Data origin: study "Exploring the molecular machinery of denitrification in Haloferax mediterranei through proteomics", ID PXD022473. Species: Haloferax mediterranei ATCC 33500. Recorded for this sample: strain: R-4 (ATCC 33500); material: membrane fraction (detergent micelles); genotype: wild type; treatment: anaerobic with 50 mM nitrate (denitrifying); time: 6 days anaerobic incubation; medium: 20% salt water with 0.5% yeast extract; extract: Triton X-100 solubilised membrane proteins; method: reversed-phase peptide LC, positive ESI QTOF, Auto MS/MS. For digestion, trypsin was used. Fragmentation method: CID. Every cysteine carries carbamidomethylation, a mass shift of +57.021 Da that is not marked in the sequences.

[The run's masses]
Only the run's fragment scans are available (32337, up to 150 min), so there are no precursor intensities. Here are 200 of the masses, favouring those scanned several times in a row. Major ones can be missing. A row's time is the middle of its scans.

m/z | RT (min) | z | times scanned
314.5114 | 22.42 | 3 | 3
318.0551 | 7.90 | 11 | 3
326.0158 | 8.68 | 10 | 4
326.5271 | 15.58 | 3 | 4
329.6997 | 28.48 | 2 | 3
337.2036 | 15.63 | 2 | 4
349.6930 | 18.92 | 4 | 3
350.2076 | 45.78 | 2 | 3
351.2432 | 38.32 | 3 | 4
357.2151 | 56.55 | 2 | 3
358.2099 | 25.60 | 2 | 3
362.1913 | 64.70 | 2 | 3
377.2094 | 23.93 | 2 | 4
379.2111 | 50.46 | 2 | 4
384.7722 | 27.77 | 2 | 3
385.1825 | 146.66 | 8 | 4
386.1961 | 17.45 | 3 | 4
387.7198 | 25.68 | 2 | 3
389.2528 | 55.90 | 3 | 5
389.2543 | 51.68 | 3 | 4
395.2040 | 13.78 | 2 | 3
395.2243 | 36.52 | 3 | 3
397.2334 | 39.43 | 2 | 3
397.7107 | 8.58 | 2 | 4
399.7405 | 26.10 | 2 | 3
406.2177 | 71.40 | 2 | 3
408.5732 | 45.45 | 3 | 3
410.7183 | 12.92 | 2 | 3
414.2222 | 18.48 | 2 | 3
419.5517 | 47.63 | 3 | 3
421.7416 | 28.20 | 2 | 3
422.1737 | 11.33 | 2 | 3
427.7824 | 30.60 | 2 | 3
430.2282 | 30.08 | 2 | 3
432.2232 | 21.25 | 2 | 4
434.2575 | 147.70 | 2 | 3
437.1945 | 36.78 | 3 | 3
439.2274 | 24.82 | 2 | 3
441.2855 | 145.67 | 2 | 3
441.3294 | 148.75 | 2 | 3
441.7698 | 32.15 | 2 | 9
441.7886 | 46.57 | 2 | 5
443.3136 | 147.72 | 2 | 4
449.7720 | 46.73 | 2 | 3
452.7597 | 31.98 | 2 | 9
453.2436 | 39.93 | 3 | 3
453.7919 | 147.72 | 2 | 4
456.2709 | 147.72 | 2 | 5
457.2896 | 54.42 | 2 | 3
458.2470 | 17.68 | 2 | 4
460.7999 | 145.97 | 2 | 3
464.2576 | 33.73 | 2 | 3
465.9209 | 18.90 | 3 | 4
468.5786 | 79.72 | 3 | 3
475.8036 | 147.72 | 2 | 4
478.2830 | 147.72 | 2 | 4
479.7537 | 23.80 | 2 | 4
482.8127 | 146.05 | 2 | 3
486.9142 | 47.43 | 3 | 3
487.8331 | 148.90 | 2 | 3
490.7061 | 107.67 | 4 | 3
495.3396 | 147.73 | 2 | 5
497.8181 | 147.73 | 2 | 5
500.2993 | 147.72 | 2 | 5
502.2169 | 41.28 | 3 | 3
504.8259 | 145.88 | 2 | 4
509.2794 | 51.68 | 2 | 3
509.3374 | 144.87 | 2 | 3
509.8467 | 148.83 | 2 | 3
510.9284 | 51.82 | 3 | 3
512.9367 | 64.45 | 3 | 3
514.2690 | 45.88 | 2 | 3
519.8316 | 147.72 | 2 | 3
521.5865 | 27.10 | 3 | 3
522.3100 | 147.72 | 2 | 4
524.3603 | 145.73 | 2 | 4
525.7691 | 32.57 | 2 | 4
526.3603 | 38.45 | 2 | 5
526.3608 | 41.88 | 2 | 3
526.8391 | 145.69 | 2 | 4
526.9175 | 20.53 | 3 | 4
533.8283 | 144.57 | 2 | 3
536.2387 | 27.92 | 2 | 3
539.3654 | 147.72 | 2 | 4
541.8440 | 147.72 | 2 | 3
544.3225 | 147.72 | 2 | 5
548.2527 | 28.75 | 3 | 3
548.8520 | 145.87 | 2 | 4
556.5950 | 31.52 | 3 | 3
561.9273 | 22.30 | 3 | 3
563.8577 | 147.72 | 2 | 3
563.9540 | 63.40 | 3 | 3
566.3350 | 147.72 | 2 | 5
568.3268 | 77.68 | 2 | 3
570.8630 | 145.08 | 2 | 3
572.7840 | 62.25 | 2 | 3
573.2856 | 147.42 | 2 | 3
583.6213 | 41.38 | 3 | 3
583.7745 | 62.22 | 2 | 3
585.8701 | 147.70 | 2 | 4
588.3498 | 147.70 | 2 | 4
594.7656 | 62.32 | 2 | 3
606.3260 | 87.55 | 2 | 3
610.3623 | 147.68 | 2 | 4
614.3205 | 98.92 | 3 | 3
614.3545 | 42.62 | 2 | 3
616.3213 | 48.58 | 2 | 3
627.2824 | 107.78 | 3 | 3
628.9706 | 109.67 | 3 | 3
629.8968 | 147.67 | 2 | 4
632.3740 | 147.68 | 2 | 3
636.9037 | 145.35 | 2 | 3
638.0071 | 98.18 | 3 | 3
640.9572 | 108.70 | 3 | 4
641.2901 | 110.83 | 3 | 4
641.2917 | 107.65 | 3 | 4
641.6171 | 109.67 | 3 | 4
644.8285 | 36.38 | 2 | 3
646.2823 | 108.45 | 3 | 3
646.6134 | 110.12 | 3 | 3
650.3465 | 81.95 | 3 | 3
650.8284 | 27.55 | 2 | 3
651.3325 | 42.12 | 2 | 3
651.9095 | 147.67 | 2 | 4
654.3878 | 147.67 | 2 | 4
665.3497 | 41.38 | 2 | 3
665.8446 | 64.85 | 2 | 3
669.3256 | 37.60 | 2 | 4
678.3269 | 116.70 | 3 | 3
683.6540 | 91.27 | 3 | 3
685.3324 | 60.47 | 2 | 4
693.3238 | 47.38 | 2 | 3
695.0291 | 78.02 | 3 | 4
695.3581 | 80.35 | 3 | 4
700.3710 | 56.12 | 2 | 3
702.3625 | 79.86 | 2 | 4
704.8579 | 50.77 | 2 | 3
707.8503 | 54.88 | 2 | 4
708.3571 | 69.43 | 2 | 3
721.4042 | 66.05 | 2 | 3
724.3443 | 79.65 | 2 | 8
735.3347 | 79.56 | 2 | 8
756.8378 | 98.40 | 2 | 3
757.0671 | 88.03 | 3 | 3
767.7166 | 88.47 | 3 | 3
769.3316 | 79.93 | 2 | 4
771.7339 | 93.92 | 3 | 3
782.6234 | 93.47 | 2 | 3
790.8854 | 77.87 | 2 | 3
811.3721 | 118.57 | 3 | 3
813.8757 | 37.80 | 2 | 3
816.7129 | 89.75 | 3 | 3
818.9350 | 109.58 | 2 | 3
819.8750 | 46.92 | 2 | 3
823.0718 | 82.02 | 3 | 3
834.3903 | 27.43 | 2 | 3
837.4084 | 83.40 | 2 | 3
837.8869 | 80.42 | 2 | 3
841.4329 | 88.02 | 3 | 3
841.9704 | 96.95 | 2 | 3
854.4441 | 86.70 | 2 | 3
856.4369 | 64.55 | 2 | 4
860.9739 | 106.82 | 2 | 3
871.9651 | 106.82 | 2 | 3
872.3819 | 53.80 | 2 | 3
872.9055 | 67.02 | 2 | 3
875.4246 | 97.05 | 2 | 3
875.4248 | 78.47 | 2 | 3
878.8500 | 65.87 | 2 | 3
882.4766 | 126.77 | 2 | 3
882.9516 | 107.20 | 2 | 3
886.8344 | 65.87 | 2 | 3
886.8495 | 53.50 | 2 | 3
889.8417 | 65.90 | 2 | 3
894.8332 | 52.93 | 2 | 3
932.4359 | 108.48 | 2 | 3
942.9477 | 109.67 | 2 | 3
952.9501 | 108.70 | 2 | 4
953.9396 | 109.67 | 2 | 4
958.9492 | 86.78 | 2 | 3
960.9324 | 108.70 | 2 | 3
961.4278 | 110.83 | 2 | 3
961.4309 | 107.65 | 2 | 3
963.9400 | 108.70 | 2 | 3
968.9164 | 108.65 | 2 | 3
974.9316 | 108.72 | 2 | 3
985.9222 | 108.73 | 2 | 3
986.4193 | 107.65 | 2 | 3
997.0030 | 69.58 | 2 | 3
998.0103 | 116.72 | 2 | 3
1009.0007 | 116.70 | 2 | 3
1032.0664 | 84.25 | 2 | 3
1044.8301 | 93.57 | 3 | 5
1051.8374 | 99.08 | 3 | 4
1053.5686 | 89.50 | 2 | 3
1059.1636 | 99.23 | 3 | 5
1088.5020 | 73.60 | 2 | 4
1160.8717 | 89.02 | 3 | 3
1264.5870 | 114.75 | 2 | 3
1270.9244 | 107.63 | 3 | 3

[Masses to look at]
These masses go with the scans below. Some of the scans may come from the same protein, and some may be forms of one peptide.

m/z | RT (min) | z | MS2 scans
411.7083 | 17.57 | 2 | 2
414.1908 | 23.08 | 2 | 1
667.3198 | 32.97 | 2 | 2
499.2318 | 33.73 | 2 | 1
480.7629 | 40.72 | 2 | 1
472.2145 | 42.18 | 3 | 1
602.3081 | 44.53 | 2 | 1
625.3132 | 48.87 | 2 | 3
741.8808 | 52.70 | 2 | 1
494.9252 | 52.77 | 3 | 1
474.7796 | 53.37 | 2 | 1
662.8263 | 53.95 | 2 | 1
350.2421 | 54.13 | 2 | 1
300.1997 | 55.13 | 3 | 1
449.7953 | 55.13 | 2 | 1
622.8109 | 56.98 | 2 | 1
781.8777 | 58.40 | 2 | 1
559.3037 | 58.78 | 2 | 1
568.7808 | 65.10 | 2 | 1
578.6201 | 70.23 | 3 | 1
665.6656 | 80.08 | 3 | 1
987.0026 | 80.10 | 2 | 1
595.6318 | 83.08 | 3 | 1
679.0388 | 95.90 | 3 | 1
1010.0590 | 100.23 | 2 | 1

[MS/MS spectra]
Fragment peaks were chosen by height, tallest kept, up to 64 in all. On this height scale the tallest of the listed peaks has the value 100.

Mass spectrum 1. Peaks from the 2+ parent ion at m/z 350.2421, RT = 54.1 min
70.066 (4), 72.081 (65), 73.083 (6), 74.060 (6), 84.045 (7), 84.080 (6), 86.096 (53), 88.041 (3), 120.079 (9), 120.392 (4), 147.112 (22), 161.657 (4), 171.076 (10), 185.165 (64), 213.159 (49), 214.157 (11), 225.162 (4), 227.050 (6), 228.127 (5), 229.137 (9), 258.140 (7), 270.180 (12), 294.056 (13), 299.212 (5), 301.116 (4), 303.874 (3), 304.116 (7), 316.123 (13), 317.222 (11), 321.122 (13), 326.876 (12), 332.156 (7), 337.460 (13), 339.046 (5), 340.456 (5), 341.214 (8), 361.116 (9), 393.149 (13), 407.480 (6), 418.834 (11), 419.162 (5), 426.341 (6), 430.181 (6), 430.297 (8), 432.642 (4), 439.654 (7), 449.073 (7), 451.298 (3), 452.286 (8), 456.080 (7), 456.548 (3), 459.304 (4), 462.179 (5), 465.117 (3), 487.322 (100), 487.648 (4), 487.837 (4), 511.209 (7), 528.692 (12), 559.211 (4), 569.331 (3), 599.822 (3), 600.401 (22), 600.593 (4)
Peak identities:
147.112: y(1)
317.222: y(3)
430.297: y(4)
487.322: y(5)
600.401: y(6)
213.159: b(2)
270.180: b(3)
185.165: a(2)
341.214: internal-LGLG
72.081: imm(V)
84.080: imm(K-NH3)
86.096: imm(L/I)
73.083: imm(V)+i
Putative peptide: VLGLGLK (high, 95%)
Protein: Zinc-dependent metalloprotease (HFX_2780, I3R896)

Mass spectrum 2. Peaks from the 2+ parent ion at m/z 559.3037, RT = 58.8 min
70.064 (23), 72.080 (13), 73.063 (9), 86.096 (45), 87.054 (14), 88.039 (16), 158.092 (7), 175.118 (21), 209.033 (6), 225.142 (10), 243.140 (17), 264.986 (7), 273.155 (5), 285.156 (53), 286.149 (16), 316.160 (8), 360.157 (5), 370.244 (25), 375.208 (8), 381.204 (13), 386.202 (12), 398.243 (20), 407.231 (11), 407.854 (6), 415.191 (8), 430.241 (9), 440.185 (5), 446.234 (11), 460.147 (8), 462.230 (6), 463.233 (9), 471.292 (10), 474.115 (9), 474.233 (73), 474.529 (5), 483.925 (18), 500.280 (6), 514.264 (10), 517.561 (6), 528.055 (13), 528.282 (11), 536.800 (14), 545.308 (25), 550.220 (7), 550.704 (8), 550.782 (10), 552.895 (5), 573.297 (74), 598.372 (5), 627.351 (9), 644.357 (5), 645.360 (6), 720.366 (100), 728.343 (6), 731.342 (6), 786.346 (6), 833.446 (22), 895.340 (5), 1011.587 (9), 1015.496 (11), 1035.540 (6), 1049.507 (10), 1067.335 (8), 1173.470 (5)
Peak identities:
175.118: y(1)
474.233: y(4)
573.297: y(5)
720.366: y(6)
833.446: y(7)
285.156: b(3)
398.243: b(4)
545.308: b(5)
158.092: y(1)-NH3
360.157: y(3)-NH3
528.282: b(5)-NH3
627.351: b(6)-NH3
370.244: a(4)
550.782: p-NH3(2+)
70.064: imm(P)
72.080: imm(V)
86.096: imm(L/I)
88.039: imm(D)
Putative peptide: LGNLFVPSDR (very high, 99%)
Protein: Probable deoxyhypusine synthase (dhs, I3RA05)

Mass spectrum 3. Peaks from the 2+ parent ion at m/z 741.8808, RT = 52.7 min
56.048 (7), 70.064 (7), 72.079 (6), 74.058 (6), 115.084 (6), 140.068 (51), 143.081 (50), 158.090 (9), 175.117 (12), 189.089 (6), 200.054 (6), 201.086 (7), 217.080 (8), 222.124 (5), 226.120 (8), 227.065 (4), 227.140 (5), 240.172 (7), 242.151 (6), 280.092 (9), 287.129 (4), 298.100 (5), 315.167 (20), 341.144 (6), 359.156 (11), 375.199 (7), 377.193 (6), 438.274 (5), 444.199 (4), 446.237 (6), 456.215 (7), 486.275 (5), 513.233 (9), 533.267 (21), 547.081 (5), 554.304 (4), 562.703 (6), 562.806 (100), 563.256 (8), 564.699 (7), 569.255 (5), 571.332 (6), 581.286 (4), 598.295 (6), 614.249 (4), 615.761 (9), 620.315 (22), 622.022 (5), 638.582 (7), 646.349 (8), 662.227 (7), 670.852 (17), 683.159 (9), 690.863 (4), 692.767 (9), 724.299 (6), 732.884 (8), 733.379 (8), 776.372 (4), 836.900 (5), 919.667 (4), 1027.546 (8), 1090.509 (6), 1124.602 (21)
Peak identities:
175.117: y(1)
375.199: y(3)
446.237: y(4)
533.267: y(5)
646.349: y(6)
1027.546: y(10)
1124.602: y(11)
562.806: y(11)(2+)
620.315: y(12)(2+)
670.852: y(13)(2+)
143.081: b(2)
359.156: b(4)
456.215: b(5)
513.233: b(6)
158.090: y(1)-NH3
554.304: y(11)-NH3(2+)
226.120: b(3)-H2O
341.144: b(4)-H2O
115.084: a(2)
732.884: p-H2O(2+)
733.379: p-NH3(2+)
201.086: internal-AE
217.080: internal-TD
315.167: internal-NLS
438.274: internal-PLNL
70.064: imm(P)
74.058: imm(T)
Putative peptide: AATDPGPLNLSAAER (very high, 99%)
Protein: Zinc-dependent metalloprotease (HFX_2780, I3R896)

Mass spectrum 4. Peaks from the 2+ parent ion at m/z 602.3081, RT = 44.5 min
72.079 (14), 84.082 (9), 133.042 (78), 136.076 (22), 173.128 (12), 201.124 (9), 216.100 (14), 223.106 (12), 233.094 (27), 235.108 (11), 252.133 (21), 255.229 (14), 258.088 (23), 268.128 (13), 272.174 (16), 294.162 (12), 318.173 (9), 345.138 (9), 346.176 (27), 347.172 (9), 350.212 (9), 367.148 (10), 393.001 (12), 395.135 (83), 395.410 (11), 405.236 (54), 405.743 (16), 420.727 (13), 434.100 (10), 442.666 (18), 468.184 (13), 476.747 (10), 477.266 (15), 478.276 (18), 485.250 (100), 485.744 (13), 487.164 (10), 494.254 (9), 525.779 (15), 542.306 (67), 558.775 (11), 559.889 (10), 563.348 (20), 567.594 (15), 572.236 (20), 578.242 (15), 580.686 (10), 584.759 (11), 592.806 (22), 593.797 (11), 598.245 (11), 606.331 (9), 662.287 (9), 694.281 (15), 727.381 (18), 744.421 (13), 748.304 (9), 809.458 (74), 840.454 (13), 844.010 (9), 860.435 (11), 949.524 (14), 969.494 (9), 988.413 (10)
Peak identities:
272.174: y(2)
542.306: y(5)
809.458: y(8)
405.236: y(8)(2+)
969.494: y(9)
485.250: y(9)(2+)
235.108: b(2)
395.135: b(3)
367.148: a(3)
72.079: imm(V)
133.042: imm(C(cam))
136.076: imm(Y)
Putative peptide: YACPGLGNVPR (moderate, 80%)
Protein: Aminopeptidase (pepB5, I3RAA3), if the peptide is right

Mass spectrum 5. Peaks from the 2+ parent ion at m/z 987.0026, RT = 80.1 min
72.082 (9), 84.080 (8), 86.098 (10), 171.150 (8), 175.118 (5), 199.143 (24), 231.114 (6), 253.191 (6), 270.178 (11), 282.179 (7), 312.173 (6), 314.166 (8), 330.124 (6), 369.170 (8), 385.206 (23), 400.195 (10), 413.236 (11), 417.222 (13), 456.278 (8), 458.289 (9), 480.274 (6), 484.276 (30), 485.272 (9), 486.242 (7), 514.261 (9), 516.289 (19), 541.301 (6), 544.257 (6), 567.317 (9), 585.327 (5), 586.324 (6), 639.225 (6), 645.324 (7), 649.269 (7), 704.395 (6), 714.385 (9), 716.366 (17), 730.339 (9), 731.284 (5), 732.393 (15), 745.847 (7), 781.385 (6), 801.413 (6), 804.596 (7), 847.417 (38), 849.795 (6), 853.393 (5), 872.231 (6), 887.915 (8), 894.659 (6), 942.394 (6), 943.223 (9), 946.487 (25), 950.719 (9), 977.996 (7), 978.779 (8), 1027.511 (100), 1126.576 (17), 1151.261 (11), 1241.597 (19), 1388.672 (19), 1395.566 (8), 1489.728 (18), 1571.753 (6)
Peak identities:
175.118: y(1)
417.222: y(3)
516.289: y(4)
645.324: y(5)
716.366: y(6)
1027.511: y(9)
514.261: y(9)(2+)
1126.576: y(10)
1241.597: y(11)
1388.672: y(12)
1489.728: y(13)
199.143: b(2)
270.178: b(3)
385.206: b(4)
484.276: b(5)
585.327: b(6)
732.393: b(7)
847.417: b(8)
946.487: b(9)
400.195: y(3)-NH3
1571.753: y(14)-NH3
567.317: b(6)-H2O
714.385: b(7)-H2O
171.150: a(2)
456.278: a(5)
704.395: a(7)
977.996: p-H2O(2+)
72.082: imm(V)
Putative peptide: VVADVTFDVPDVAEVQNR (very high, 99%)
Protein: Zinc-dependent metalloprotease (HFX_2780, I3R896)

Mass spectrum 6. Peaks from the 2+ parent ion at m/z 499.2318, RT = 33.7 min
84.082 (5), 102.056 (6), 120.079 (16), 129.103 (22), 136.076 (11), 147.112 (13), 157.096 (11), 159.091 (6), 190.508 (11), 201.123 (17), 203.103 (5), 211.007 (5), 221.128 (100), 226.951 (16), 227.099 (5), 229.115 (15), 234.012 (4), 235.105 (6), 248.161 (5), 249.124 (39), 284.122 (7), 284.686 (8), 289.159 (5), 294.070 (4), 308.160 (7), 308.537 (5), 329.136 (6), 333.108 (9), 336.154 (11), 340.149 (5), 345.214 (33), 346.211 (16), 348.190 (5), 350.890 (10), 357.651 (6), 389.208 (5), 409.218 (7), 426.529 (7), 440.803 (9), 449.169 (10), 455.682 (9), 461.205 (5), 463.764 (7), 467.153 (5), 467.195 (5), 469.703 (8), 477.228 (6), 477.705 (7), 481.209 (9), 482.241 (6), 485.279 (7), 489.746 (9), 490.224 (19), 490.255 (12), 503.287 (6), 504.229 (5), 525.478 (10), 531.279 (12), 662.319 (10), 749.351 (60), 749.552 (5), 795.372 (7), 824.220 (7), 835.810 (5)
Peak identities:
147.112: y(1)
248.161: y(2)
345.214: y(3)
531.279: y(5)
662.319: y(6)
749.351: y(7)
249.124: b(2)
336.154: b(3)
467.195: b(4)
129.103: y(1)-H2O
229.115: y(4)-NH3(2+)
221.128: a(2)
308.160: a(3)
490.224: p-H2O(2+)
284.122: internal-GEP
84.082: imm(K-NH3)
102.056: imm(E)
120.079: imm(F)
Putative peptide: TFSMGEPTK (high, 90%)
Protein: Aminopeptidase (pepB5, I3RAA3)

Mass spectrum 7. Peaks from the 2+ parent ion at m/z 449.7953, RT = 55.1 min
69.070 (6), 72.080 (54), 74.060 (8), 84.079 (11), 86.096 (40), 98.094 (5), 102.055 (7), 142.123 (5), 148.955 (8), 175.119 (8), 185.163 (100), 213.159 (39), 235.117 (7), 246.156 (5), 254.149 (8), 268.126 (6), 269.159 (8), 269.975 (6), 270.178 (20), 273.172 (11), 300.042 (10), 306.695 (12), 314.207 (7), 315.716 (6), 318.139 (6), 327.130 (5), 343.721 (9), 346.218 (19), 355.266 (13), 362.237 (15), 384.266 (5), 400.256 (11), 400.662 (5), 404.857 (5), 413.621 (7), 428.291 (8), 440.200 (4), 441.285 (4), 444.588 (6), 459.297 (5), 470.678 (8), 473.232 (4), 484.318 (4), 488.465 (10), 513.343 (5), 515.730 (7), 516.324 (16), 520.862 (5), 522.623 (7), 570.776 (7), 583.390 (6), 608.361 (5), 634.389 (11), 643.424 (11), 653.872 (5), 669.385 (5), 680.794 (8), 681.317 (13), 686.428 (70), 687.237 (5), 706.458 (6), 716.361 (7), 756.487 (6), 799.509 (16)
Against scan 1, the neutral mass is about 199.11 Da heavier. The peaks in common include that scan's b(2) and b(3). Shifted by that mass: scan 1's y(1) to 346.218 (y(2) here), y(3) to 516.324 (y(4) here), y(5) to 686.428 (y(6) here), y(6) to 799.509 (y(7) here).
Peak identities:
175.119: y(1)
346.218: y(2)
459.297: y(3)
516.324: y(4)
686.428: y(6)
343.721: y(6)(2+)
799.509: y(7)
400.256: y(7)(2+)
213.159: b(2)
270.178: b(3)
306.695: y(5)-NH3(2+)
706.458: b(7)-H2O
185.163: a(2)
441.285: p-NH3(2+)
72.080: imm(V)
86.096: imm(L/I)
Putative peptide: VLGLGLK(carb)R (high, 90%)
Protein: Zinc-dependent metalloprotease (HFX_2780, I3R896)

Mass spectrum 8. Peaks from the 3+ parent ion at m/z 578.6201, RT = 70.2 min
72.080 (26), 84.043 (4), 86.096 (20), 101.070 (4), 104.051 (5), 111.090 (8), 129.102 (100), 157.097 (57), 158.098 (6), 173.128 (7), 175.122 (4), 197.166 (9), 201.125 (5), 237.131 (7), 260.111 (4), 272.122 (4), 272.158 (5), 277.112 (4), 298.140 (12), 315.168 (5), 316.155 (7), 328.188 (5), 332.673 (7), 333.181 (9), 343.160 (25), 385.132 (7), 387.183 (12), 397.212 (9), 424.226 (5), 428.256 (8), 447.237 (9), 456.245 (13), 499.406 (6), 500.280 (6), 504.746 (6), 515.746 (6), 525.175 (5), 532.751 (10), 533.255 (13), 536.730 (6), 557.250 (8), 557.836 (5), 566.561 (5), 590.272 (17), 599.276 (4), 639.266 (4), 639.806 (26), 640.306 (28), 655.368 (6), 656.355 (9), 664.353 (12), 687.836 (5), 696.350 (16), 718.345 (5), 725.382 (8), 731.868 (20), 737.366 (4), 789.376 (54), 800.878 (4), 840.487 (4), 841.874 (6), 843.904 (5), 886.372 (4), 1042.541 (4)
Peak identities:
175.122: y(1)
664.353: y(5)
590.272: y(10)(2+)
639.806: y(11)(2+)
696.350: y(12)(2+)
731.868: y(13)(2+)
789.376: y(14)(2+)
157.097: b(2)
272.122: b(3)
343.160: b(4)
456.245: b(5)
687.836: y(12)-NH3(2+)
129.102: a(2)
315.168: a(4)
328.188: internal-LVD
72.080: imm(V)
86.096: imm(L/I)
640.306: y(11)(2+)+i
Putative peptide: GVDALVDGDLDRDAFR (very high, 99%)
Protein: Zinc-dependent metalloprotease (HFX_2780, I3R896)

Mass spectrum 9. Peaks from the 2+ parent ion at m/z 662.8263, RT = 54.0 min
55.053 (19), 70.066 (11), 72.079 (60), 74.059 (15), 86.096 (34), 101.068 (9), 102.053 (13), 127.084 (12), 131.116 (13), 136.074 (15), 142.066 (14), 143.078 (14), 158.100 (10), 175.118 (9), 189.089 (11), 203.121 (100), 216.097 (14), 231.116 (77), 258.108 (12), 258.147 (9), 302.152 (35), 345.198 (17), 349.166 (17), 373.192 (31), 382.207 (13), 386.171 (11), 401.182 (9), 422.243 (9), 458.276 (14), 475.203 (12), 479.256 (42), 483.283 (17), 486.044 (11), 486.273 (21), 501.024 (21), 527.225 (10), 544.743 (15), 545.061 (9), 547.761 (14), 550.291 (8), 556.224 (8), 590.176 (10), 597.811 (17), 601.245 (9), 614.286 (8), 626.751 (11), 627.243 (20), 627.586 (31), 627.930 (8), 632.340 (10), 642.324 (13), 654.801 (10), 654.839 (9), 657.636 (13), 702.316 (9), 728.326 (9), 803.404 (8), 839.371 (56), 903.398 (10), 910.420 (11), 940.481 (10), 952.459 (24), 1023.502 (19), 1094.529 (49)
Peak identities:
422.243: y(3)
479.256: y(4)
550.291: y(5)
839.371: y(7)
952.459: y(8)
1023.502: y(9)
1094.529: y(10)
547.761: y(10)(2+)
231.116: b(2)
302.152: b(3)
373.192: b(4)
486.273: b(5)
903.398: b(9)
258.147: y(2)-NH3
203.121: a(2)
345.198: a(4)
458.276: a(5)
258.108: internal-EAG
72.079: imm(V)
86.096: imm(L/I)
Putative peptide: MVAAICEAGFQK (very high, 99%)
Protein: Aminopeptidase (pepB5, I3RAA3)

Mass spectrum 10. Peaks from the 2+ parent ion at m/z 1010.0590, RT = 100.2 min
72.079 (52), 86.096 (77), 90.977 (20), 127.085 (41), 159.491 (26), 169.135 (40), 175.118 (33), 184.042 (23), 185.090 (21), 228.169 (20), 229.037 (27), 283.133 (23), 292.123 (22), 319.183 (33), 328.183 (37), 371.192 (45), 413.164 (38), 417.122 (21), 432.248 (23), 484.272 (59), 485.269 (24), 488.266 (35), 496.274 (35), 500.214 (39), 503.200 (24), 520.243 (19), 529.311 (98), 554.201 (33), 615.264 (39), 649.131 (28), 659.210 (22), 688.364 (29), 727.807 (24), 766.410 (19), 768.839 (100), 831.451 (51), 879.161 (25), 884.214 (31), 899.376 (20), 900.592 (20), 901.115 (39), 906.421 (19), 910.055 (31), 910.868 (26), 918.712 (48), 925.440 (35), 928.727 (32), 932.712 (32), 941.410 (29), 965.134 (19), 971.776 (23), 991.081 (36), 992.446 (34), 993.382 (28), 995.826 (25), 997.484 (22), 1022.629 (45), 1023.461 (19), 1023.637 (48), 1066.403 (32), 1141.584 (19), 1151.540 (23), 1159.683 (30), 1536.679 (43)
Peak identities:
175.118: y(1)
432.248: y(4)
529.311: y(5)
1022.629: y(10)
1159.683: y(11)
831.451: y(15)(2+)
997.484: b(8)
1151.540: b(10)
72.079: imm(V)
86.096: imm(L/I)
1023.637: y(10)+i
Putative peptide: IMLPFEEHGPILLPGVTR (high, 90%)
Protein: Zinc-dependent metalloprotease (HFX_2780, I3R896)

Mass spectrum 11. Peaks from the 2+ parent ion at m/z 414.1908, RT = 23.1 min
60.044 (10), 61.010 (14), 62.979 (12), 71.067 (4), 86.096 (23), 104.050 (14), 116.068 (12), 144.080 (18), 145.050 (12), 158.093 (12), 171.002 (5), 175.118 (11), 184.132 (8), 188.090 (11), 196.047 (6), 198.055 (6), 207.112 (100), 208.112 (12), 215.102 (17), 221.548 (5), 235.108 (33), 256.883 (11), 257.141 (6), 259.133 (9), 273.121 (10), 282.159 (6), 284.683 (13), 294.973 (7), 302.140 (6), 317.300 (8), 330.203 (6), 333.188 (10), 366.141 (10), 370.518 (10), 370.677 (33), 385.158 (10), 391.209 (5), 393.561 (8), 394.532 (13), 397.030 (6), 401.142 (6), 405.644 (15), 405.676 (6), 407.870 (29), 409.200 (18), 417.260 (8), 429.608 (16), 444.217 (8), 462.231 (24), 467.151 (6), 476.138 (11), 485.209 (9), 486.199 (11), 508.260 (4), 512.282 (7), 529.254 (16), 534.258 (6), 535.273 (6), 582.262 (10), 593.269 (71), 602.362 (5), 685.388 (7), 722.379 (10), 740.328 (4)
Peak identities:
175.118: y(1)
333.188: y(3)
462.231: y(4)
593.269: y(5)
740.328: y(6)
370.677: y(6)(2+)
235.108: b(2)
158.093: y(1)-NH3
444.217: y(4)-H2O
60.044: a(1)
207.112: a(2)
405.676: p-NH3(2+)
104.050: imm(M)
Putative peptide: SFMEGTR (very high, 99%)
Protein: Aminopeptidase (pepB5, I3RAA3)

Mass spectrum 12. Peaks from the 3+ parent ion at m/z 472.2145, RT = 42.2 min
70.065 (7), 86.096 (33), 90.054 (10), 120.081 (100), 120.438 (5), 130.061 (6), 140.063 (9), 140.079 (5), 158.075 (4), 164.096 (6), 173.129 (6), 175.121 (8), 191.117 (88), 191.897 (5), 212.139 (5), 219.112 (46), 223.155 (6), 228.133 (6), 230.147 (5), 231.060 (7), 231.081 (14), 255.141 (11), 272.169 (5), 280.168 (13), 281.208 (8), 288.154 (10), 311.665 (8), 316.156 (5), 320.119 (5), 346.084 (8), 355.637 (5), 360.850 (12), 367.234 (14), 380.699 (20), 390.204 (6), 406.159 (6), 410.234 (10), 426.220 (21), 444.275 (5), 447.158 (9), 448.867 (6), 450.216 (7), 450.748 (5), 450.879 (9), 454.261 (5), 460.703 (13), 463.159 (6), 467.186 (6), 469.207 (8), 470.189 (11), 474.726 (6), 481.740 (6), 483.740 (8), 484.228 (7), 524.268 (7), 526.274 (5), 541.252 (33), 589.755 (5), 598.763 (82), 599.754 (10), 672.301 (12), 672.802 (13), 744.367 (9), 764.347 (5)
Peak identities:
175.121: y(1)
280.168: y(4)(2+)
426.220: y(6)(2+)
483.740: y(7)(2+)
541.252: y(8)(2+)
598.763: y(9)(2+)
672.301: y(10)(2+)
219.112: b(2)
474.726: y(7)-H2O(2+)
589.755: y(9)-H2O(2+)
191.117: a(2)
231.060: internal-DD
86.096: imm(L/I)
120.081: imm(F)
672.802: y(10)(2+)+i
Putative peptide: AFDDDYEDLRR (very high, 99%)
Protein: Zinc-dependent metalloprotease (HFX_2780, I3R896)

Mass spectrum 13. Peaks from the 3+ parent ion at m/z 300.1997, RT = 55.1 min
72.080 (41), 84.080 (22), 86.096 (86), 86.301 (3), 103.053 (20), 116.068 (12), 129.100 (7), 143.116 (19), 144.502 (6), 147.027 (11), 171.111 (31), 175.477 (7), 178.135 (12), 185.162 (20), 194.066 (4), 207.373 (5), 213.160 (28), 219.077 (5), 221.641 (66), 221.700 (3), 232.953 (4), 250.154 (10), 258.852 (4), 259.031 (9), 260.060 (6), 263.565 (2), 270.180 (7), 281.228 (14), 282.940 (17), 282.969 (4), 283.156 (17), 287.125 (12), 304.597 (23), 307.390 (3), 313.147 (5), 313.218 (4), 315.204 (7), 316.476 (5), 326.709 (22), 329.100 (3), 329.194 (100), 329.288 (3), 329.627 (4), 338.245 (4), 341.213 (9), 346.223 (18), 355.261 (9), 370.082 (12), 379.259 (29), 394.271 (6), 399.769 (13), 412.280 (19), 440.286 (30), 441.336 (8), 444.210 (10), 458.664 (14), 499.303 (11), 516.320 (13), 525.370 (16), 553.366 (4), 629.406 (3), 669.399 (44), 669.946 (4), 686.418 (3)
Same neutral mass as scan 7, in a different charge state and at about the same time. Shared peaks include that scan's b(2), b(3), y(2), y(4) and y(6).
Peak identities:
346.223: y(2)
516.320: y(4)
629.406: y(5)
315.204: y(5)(2+)
686.418: y(6)
213.160: b(2)
270.180: b(3)
440.286: b(5)
553.366: b(6)
329.194: y(2)-NH3
221.641: y(3)-NH3(2+)
499.303: y(4)-NH3
250.154: y(4)-NH3(2+)
669.399: y(6)-NH3
185.162: a(2)
525.370: a(6)
143.116: internal-LG-CO
171.111: internal-LG
72.080: imm(V)
86.096: imm(L/I)
Putative peptide: VLGLGLK(carb)R (high, 90%)
Protein: Zinc-dependent metalloprotease (HFX_2780, I3R896)

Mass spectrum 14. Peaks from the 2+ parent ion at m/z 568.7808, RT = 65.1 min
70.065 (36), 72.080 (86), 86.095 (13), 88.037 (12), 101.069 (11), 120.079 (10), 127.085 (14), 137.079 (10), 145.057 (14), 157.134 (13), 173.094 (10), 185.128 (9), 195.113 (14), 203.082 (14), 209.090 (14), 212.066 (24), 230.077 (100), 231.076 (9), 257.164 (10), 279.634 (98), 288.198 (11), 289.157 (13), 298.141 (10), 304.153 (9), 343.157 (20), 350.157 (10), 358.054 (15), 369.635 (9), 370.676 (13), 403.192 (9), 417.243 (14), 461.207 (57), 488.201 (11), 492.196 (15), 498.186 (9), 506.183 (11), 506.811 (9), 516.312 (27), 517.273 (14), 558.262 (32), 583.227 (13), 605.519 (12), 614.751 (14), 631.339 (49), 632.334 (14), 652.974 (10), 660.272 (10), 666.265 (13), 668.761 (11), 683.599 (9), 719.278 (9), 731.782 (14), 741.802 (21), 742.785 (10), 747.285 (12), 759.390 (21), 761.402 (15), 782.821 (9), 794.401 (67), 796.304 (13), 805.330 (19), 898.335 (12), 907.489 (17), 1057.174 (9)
Peak identities:
417.243: y(3)
516.312: y(4)
631.339: y(5)
794.401: y(6)
907.489: y(7)
230.077: b(2)
343.157: b(3)
212.066: b(2)-H2O
72.080: imm(V)
86.095: imm(L/I)
Putative peptide: DNLYDVLER (very high, 99%)
Protein: Aminopeptidase (pepB5, I3RAA3)

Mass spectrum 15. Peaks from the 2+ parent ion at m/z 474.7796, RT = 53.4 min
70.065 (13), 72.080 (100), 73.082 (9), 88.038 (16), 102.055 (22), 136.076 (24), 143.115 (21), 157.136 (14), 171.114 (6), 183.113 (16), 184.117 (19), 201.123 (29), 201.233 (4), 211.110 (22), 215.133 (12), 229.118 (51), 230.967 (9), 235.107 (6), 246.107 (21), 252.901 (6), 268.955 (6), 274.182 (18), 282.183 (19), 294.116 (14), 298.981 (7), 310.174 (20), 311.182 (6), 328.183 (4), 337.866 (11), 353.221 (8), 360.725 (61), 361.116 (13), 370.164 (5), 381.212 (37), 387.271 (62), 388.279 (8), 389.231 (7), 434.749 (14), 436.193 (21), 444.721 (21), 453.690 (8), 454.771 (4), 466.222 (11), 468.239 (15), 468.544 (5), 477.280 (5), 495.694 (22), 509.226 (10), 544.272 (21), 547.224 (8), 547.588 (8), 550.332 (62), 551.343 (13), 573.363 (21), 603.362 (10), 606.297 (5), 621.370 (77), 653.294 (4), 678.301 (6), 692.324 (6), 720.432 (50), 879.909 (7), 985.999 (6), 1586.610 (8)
Peak identities:
274.182: y(2)
387.271: y(3)
550.332: y(4)
621.370: y(5)
720.432: y(6)
360.725: y(6)(2+)
229.118: b(2)
328.183: b(3)
211.110: b(2)-H2O
310.174: b(3)-H2O
381.212: b(4)-H2O
544.272: b(5)-H2O
102.055: a(1)
201.123: a(2)
143.115: internal-VA-CO
171.114: internal-VA
235.107: internal-AY
72.080: imm(V)
136.076: imm(Y)
Putative peptide: EVVAYLVR (very high, 99%)
Protein: Probable deoxyhypusine synthase (dhs, I3RA05)

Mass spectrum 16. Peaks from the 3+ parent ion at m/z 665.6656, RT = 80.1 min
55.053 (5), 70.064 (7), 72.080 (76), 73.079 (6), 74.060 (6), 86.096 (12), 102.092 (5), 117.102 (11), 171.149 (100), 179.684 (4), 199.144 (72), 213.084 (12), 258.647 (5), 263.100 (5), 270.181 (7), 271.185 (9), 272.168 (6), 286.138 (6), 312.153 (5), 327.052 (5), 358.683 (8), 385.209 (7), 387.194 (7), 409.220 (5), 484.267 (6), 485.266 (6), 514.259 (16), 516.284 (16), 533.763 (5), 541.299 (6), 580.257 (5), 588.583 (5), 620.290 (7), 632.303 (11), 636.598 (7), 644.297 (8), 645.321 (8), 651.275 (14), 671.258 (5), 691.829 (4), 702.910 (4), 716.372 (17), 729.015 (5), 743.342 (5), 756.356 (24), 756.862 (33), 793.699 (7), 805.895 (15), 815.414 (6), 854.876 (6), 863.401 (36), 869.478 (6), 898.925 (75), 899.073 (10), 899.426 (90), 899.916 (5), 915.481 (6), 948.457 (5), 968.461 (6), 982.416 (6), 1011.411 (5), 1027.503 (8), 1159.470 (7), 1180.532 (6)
Against scan 5, this peptide measures about 21.98 Da heavier. Recurring here: scan 5's b(3), b(4), b(5), y(4), y(5), y(6), y(9) and y(9)(2+). Shifted by that mass: scan 5's b(9) to 968.461.
Peak identities:
516.284: y(4)
258.647: y(4)(2+)
645.321: y(5)
716.372: y(6)
358.683: y(6)(2+)
1027.503: y(9)
514.259: y(9)(2+)
632.303: y(11)(2+)
756.356: y(13)(2+)
805.895: y(14)(2+)
863.401: y(15)(2+)
898.925: y(16)(2+)
948.457: y(17)(2+)
199.144: b(2)
270.181: b(3)
385.209: b(4)
484.267: b(5)
968.461: b(9)
1180.532: b(11)
171.149: a(2)
213.084: internal-PD
286.138: internal-VAD
312.153: internal-VPD
70.064: imm(P)
72.080: imm(V)
74.060: imm(T)
756.862: y(13)(2+)+i
899.426: y(16)(2+)+i
Putative peptide: VVADVTFDVPDVAEVQNR plus a sodium ion in place of a proton (+21.982 Da), site not determined (high, 90%)
Protein: Zinc-dependent metalloprotease (HFX_2780, I3R896)

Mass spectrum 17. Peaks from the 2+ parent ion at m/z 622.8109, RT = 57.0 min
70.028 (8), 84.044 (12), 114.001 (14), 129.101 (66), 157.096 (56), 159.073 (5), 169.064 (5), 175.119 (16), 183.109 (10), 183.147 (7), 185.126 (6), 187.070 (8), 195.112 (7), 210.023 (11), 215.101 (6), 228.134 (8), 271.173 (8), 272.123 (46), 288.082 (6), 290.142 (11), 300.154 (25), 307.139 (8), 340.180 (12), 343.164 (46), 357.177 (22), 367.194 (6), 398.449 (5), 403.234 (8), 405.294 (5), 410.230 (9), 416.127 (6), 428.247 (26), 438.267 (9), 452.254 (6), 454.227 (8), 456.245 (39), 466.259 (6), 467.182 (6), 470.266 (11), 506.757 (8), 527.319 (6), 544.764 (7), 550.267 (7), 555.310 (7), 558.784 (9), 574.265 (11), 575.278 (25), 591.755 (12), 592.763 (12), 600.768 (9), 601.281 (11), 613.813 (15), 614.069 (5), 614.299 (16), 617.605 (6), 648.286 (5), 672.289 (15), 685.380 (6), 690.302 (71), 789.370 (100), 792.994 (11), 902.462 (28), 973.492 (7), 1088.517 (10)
Against scan 8, the neutral mass is about 489.23 Da lighter. The peaks in common include scan 8's b(2), b(3), b(4), b(5) and y(1). Shifted by that mass, divided by the ion's charge: that scan's y(14)(2+) to 544.764 (y(10)(2+) here).
Peak identities:
175.119: y(1)
290.142: y(2)
403.234: y(3)
575.278: y(5)
690.302: y(6)
789.370: y(7)
902.462: y(8)
973.492: y(9)
1088.517: y(10)
544.764: y(10)(2+)
157.096: b(2)
272.123: b(3)
343.164: b(4)
456.245: b(5)
555.310: b(6)
672.289: y(6)-H2O
129.101: a(2)
428.247: a(5)
527.319: a(6)
614.299: p-NH3(2+)
185.126: internal-AL
187.070: internal-DA
215.101: internal-VD
288.082: internal-DGD
300.154: internal-DAL
Putative peptide: GVDALVDGDLDR (very high, 99%)
Protein: Zinc-dependent metalloprotease (HFX_2780, I3R896)

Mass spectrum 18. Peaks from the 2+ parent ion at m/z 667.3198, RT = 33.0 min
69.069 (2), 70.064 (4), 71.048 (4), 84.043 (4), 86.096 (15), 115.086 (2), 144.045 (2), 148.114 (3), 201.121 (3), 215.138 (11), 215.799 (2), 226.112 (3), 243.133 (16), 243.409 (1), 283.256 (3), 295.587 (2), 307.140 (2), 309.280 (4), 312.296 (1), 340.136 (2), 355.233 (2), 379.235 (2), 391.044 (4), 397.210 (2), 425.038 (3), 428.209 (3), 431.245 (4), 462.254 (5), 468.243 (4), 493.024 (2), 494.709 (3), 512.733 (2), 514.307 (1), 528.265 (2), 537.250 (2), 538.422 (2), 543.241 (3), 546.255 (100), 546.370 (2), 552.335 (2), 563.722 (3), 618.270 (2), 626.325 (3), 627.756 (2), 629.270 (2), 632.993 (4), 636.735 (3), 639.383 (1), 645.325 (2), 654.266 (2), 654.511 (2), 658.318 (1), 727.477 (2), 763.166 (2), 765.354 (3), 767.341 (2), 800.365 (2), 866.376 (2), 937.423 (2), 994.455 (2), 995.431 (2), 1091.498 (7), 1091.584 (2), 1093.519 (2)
Peak identities:
307.140: y(2)
765.354: y(6)
866.376: y(7)
937.423: y(8)
994.455: y(9)
1091.498: y(10)
546.255: y(10)(2+)
243.133: b(2)
397.210: b(4)
468.243: b(5)
537.250: y(10)-H2O(2+)
215.138: a(2)
658.318: p-H2O(2+)
543.241: internal-PGATTD
70.064: imm(P)
84.043: imm(E-H2O)
86.096: imm(L/I)
Putative peptide: IEPGATTDEICK (very high, 99%)
Protein: Aminopeptidase (pepB5, I3RAA3)

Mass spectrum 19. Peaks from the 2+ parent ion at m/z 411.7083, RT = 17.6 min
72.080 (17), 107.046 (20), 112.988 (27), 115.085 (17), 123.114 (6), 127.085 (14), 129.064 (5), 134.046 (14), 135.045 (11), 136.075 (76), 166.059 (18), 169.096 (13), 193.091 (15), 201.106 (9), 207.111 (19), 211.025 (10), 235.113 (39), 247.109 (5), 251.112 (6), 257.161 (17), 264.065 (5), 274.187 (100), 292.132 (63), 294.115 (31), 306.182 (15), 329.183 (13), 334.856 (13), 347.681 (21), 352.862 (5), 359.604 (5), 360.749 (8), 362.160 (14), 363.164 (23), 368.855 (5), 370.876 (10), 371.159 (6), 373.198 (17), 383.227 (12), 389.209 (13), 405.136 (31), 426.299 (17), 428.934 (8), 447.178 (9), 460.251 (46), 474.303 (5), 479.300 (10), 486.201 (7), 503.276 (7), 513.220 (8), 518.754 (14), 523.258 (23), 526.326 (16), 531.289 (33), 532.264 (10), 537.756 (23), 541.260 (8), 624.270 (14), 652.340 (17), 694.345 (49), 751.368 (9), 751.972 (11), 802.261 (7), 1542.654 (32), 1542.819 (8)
Peak identities:
274.187: y(2)
389.209: y(3)
460.251: y(4)
531.289: y(5)
694.345: y(6)
347.681: y(6)(2+)
751.368: y(7)
129.064: b(2)
292.132: b(3)
363.164: b(4)
257.161: y(2)-NH3
72.080: imm(V)
136.075: imm(Y)
Putative peptide: AGYAADVR (very high, 99%)
Protein: Zinc-dependent metalloprotease (HFX_2780, I3R896)

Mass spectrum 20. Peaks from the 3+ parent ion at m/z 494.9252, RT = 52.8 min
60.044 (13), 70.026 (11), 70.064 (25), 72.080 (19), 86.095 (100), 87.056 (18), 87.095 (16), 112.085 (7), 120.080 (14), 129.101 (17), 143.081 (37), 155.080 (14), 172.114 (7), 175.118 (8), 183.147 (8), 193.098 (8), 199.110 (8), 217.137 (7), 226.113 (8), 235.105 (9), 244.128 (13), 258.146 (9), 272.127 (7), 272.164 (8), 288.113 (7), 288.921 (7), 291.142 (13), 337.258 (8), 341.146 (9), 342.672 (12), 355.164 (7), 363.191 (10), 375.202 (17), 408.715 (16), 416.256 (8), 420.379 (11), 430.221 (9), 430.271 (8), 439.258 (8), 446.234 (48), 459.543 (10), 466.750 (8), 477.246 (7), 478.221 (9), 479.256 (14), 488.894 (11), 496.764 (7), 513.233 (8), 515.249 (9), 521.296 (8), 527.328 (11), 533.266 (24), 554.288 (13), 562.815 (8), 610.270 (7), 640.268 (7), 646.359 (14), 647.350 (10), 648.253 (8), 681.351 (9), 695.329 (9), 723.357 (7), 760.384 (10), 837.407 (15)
The same neutral mass as scan 3, in a different charge state and at about the same time. The peaks in common include that scan's b(2), b(6), y(1), y(3), y(4), y(5), y(6) and y(11)(2+).
Peak identities:
175.118: y(1)
375.202: y(3)
446.234: y(4)
533.266: y(5)
646.359: y(6)
760.384: y(7)
562.815: y(11)(2+)
143.081: b(2)
244.128: b(3)
513.233: b(6)
723.357: b(8)
837.407: b(9)
515.249: y(5)-H2O
554.288: y(11)-NH3(2+)
341.146: b(4)-H2O
155.080: internal-PG
60.044: imm(S)
70.064: imm(P)
86.095: imm(L/I)
87.056: imm(N)
112.085: imm(R-NH3)
Putative peptide: AATDPGPLNLSAAER (very high, 99%)
Protein: Zinc-dependent metalloprotease (HFX_2780, I3R896)

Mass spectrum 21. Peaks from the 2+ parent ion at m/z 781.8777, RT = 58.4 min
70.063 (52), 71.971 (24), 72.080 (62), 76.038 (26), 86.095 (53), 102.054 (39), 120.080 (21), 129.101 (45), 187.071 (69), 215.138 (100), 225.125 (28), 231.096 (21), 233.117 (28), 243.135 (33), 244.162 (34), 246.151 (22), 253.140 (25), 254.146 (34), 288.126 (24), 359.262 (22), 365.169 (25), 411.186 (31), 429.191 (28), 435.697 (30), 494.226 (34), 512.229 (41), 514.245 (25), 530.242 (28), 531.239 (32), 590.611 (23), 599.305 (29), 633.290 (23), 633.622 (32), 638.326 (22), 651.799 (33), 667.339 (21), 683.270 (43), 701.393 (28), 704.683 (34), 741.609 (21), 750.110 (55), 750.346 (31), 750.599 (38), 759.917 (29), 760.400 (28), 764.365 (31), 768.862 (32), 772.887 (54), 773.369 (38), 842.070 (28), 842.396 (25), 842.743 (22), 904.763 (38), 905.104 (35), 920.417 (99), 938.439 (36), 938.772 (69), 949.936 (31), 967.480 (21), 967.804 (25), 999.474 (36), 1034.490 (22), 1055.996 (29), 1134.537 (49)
Peak identities:
359.262: y(3)
920.417: y(8)
1134.537: y(10)
243.135: b(2)
429.191: b(4)
530.242: b(5)
129.101: y(1)-H2O
651.799: y(12)-H2O(2+)
225.125: b(2)-H2O
411.186: b(4)-H2O
512.229: b(5)-H2O
102.054: a(1)
215.138: a(2)
773.369: p-NH3(2+)
72.080: imm(V)
86.095: imm(L/I)
Putative peptide: ELGETLDDEDSVLK (high, 90%)
Protein: Probable deoxyhypusine synthase (dhs, I3RA05)

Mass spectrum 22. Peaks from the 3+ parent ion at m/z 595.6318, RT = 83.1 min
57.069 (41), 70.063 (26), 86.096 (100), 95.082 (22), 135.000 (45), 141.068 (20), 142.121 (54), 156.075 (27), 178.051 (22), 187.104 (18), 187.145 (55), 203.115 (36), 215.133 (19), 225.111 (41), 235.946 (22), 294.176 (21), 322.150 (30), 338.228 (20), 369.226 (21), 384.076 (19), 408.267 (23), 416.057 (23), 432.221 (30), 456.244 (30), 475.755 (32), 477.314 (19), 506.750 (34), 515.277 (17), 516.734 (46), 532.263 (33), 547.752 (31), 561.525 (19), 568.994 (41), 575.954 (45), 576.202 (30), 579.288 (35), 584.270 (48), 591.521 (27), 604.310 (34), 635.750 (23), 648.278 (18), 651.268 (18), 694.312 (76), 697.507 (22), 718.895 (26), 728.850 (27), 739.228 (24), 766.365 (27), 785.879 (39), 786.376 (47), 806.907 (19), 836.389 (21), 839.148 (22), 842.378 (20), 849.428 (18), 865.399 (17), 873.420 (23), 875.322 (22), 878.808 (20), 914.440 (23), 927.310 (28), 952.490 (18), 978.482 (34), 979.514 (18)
Peak identities:
432.221: y(4)
579.288: y(5)
694.312: y(6)
785.879: y(14)(2+)
836.389: y(15)(2+)
865.399: b(8)
978.482: b(9)
728.850: y(13)-NH3(2+)
294.176: b(3)-H2O
187.145: a(2)
651.268: internal-PDHVSD
70.063: imm(P)
86.096: imm(L/I)
786.376: y(14)(2+)+i
Putative peptide: LTPDHVSDLLDFAADR (high, 90%)
Protein: Bifunctional NAD(P)H-hydrate repair enzyme (nnrD, I3R4H7)

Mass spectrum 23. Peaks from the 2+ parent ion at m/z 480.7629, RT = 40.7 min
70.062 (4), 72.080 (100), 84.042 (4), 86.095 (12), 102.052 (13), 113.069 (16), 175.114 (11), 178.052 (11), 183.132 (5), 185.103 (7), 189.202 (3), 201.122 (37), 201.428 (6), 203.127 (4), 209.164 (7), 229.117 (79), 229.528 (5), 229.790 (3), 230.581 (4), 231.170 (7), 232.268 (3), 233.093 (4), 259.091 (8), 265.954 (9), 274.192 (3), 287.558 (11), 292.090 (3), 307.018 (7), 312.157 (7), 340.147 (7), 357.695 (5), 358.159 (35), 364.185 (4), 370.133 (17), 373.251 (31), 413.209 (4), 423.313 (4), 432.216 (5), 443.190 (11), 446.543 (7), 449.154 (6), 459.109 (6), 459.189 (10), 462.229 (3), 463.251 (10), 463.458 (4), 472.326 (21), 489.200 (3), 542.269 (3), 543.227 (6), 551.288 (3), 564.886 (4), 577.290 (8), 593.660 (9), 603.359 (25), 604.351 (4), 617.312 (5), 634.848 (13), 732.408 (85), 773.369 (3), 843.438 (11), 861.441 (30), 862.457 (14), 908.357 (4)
Peak identities:
274.192: y(2)
373.251: y(3)
472.326: y(4)
603.359: y(5)
732.408: y(6)
861.441: y(7)
229.117: b(2)
358.159: b(3)
489.200: b(4)
357.695: y(6)-H2O(2+)
843.438: y(7)-H2O
340.147: b(3)-H2O
201.122: a(2)
259.091: internal-EE
72.080: imm(V)
Putative peptide: VEEMVVVR (very high, 99%)
Protein: Aminopeptidase (pepB5, I3RAA3)

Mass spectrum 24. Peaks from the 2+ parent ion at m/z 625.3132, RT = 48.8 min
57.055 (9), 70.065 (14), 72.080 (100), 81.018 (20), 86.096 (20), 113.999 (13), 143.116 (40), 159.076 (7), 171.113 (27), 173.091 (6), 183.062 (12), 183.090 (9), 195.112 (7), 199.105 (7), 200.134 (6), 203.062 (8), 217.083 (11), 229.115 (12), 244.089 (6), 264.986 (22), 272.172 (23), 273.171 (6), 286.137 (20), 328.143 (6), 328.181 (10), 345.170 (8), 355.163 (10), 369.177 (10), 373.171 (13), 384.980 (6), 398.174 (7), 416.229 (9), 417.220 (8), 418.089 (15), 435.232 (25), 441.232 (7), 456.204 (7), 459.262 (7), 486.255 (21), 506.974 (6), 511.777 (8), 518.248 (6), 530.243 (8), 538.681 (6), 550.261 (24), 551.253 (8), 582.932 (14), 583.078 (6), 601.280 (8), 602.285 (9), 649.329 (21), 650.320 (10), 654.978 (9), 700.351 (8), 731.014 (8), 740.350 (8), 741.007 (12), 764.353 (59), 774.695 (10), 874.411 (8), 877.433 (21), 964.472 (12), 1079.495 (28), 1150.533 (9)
Peak identities:
272.172: y(2)
435.232: y(3)
550.261: y(4)
649.329: y(5)
764.353: y(6)
877.433: y(7)
964.472: y(8)
1079.495: y(9)
1150.533: y(10)
171.113: b(2)
286.137: b(3)
373.171: b(4)
486.255: b(5)
601.280: b(6)
700.351: b(7)
355.163: b(4)-H2O
143.116: a(2)
70.065: imm(P)
72.080: imm(V)
86.096: imm(L/I)
Putative peptide: VADSLDVDYPR (high, 90%)
Protein: Zinc-dependent metalloprotease (HFX_2780, I3R896)

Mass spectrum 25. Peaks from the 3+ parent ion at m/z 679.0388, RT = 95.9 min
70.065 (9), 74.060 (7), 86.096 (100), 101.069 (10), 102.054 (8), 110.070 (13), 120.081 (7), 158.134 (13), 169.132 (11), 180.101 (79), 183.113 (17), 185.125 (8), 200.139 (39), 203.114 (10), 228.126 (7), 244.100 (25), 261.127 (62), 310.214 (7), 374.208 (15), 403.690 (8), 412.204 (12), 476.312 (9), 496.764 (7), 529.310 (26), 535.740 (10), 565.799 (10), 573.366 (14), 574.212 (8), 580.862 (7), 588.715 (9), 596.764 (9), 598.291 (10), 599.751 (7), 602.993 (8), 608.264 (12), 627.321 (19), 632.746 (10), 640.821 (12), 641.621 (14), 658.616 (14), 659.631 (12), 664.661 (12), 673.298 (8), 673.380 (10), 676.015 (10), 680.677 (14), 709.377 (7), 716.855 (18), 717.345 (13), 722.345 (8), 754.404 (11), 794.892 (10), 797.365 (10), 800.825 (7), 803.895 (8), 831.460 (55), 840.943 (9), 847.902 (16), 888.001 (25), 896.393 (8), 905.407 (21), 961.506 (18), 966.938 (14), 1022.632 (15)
Compared with scan 10, this peptide measures about 15.99 Da heavier. Shared peaks include that scan's y(5), y(10) and y(15)(2+).
Peak identities:
529.310: y(5)
1022.632: y(10)
831.460: y(15)(2+)
888.001: y(16)(2+)
961.506: y(17)(2+)
261.127: b(2)
374.208: b(3)
640.821: b(11)(2+)
310.214: b(3)-CH4SO
70.065: imm(P)
74.060: imm(T)
86.096: imm(L/I)
102.054: imm(E)
110.070: imm(H)
120.081: imm(F)
Putative peptide: IM(ox)LPFEEHGPILLPGVTR (high, 90%)
Protein: Zinc-dependent metalloprotease (HFX_2780, I3R896)

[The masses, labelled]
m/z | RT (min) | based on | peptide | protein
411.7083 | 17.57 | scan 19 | AGYAADVR | Zinc-dependent metalloprotease (I3R896)
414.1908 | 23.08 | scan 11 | SFMEGTR | pepB5
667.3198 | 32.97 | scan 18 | IEPGATTDEICK | pepB5
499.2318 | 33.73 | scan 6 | TFSMGEPTK | pepB5
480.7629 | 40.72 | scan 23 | VEEMVVVR | pepB5
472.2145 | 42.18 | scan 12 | AFDDDYEDLRR | Zinc-dependent metalloprotease (I3R896)
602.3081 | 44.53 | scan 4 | YACPGLGNVPR (uncertain) | pepB5, if the peptide is right
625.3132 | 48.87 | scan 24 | VADSLDVDYPR | Zinc-dependent metalloprotease (I3R896)
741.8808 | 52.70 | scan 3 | AATDPGPLNLSAAER | Zinc-dependent metalloprotease (I3R896)
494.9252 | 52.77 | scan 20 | AATDPGPLNLSAAER | Zinc-dependent metalloprotease (I3R896)
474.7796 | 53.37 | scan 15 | EVVAYLVR | dhs
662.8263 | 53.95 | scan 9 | MVAAICEAGFQK | pepB5
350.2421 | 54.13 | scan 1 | VLGLGLK | Zinc-dependent metalloprotease (I3R896)
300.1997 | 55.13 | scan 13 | VLGLGLK(carb)R | Zinc-dependent metalloprotease (I3R896)
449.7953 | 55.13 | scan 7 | VLGLGLK(carb)R | Zinc-dependent metalloprotease (I3R896)
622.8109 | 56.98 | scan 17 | GVDALVDGDLDR | Zinc-dependent metalloprotease (I3R896)
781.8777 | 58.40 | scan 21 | ELGETLDDEDSVLK | dhs
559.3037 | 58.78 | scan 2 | LGNLFVPSDR | dhs
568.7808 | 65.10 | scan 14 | DNLYDVLER | pepB5
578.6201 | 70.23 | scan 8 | GVDALVDGDLDRDAFR | Zinc-dependent metalloprotease (I3R896)
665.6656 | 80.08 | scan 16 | VVADVTFDVPDVAEVQNR with a sodium ion in place of a proton (+21.982 Da) (unlocalised) | Zinc-dependent metalloprotease (I3R896)
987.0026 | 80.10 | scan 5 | VVADVTFDVPDVAEVQNR | Zinc-dependent metalloprotease (I3R896)
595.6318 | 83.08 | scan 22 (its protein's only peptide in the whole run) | LTPDHVSDLLDFAADR | nnrD (rests on one peptide)
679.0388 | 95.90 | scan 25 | IM(ox)LPFEEHGPILLPGVTR | Zinc-dependent metalloprotease (I3R896)
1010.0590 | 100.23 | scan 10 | IMLPFEEHGPILLPGVTR | Zinc-dependent metalloprotease (I3R896)

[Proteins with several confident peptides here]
- Scans 1, 3, 5, 7, 8, 10, 12, 13, 16, 17, 19, 20, 24 and 25: 10 peptides of Zinc-dependent metalloprotease (HFX_2780, I3R896). These scans cover residues 32-54, 62-79, 93-110, 156-166, 199-214, 234-244 and 263-270 of its 320 residues.
- Scans 2, 15 and 21: 3 peptides of Probable deoxyhypusine synthase (dhs, I3RA05). These scans cover residues 83-90, 135-144 and 174-187 of its 327 residues.
- Scans 6, 9, 11, 14, 18 and 23: 6 peptides of Aminopeptidase (pepB5, I3RAA3). These scans cover residues 5-11, 194-205, 283-291, 302-322 and 395-402 of its 422 residues. Scan 4 may belong here too.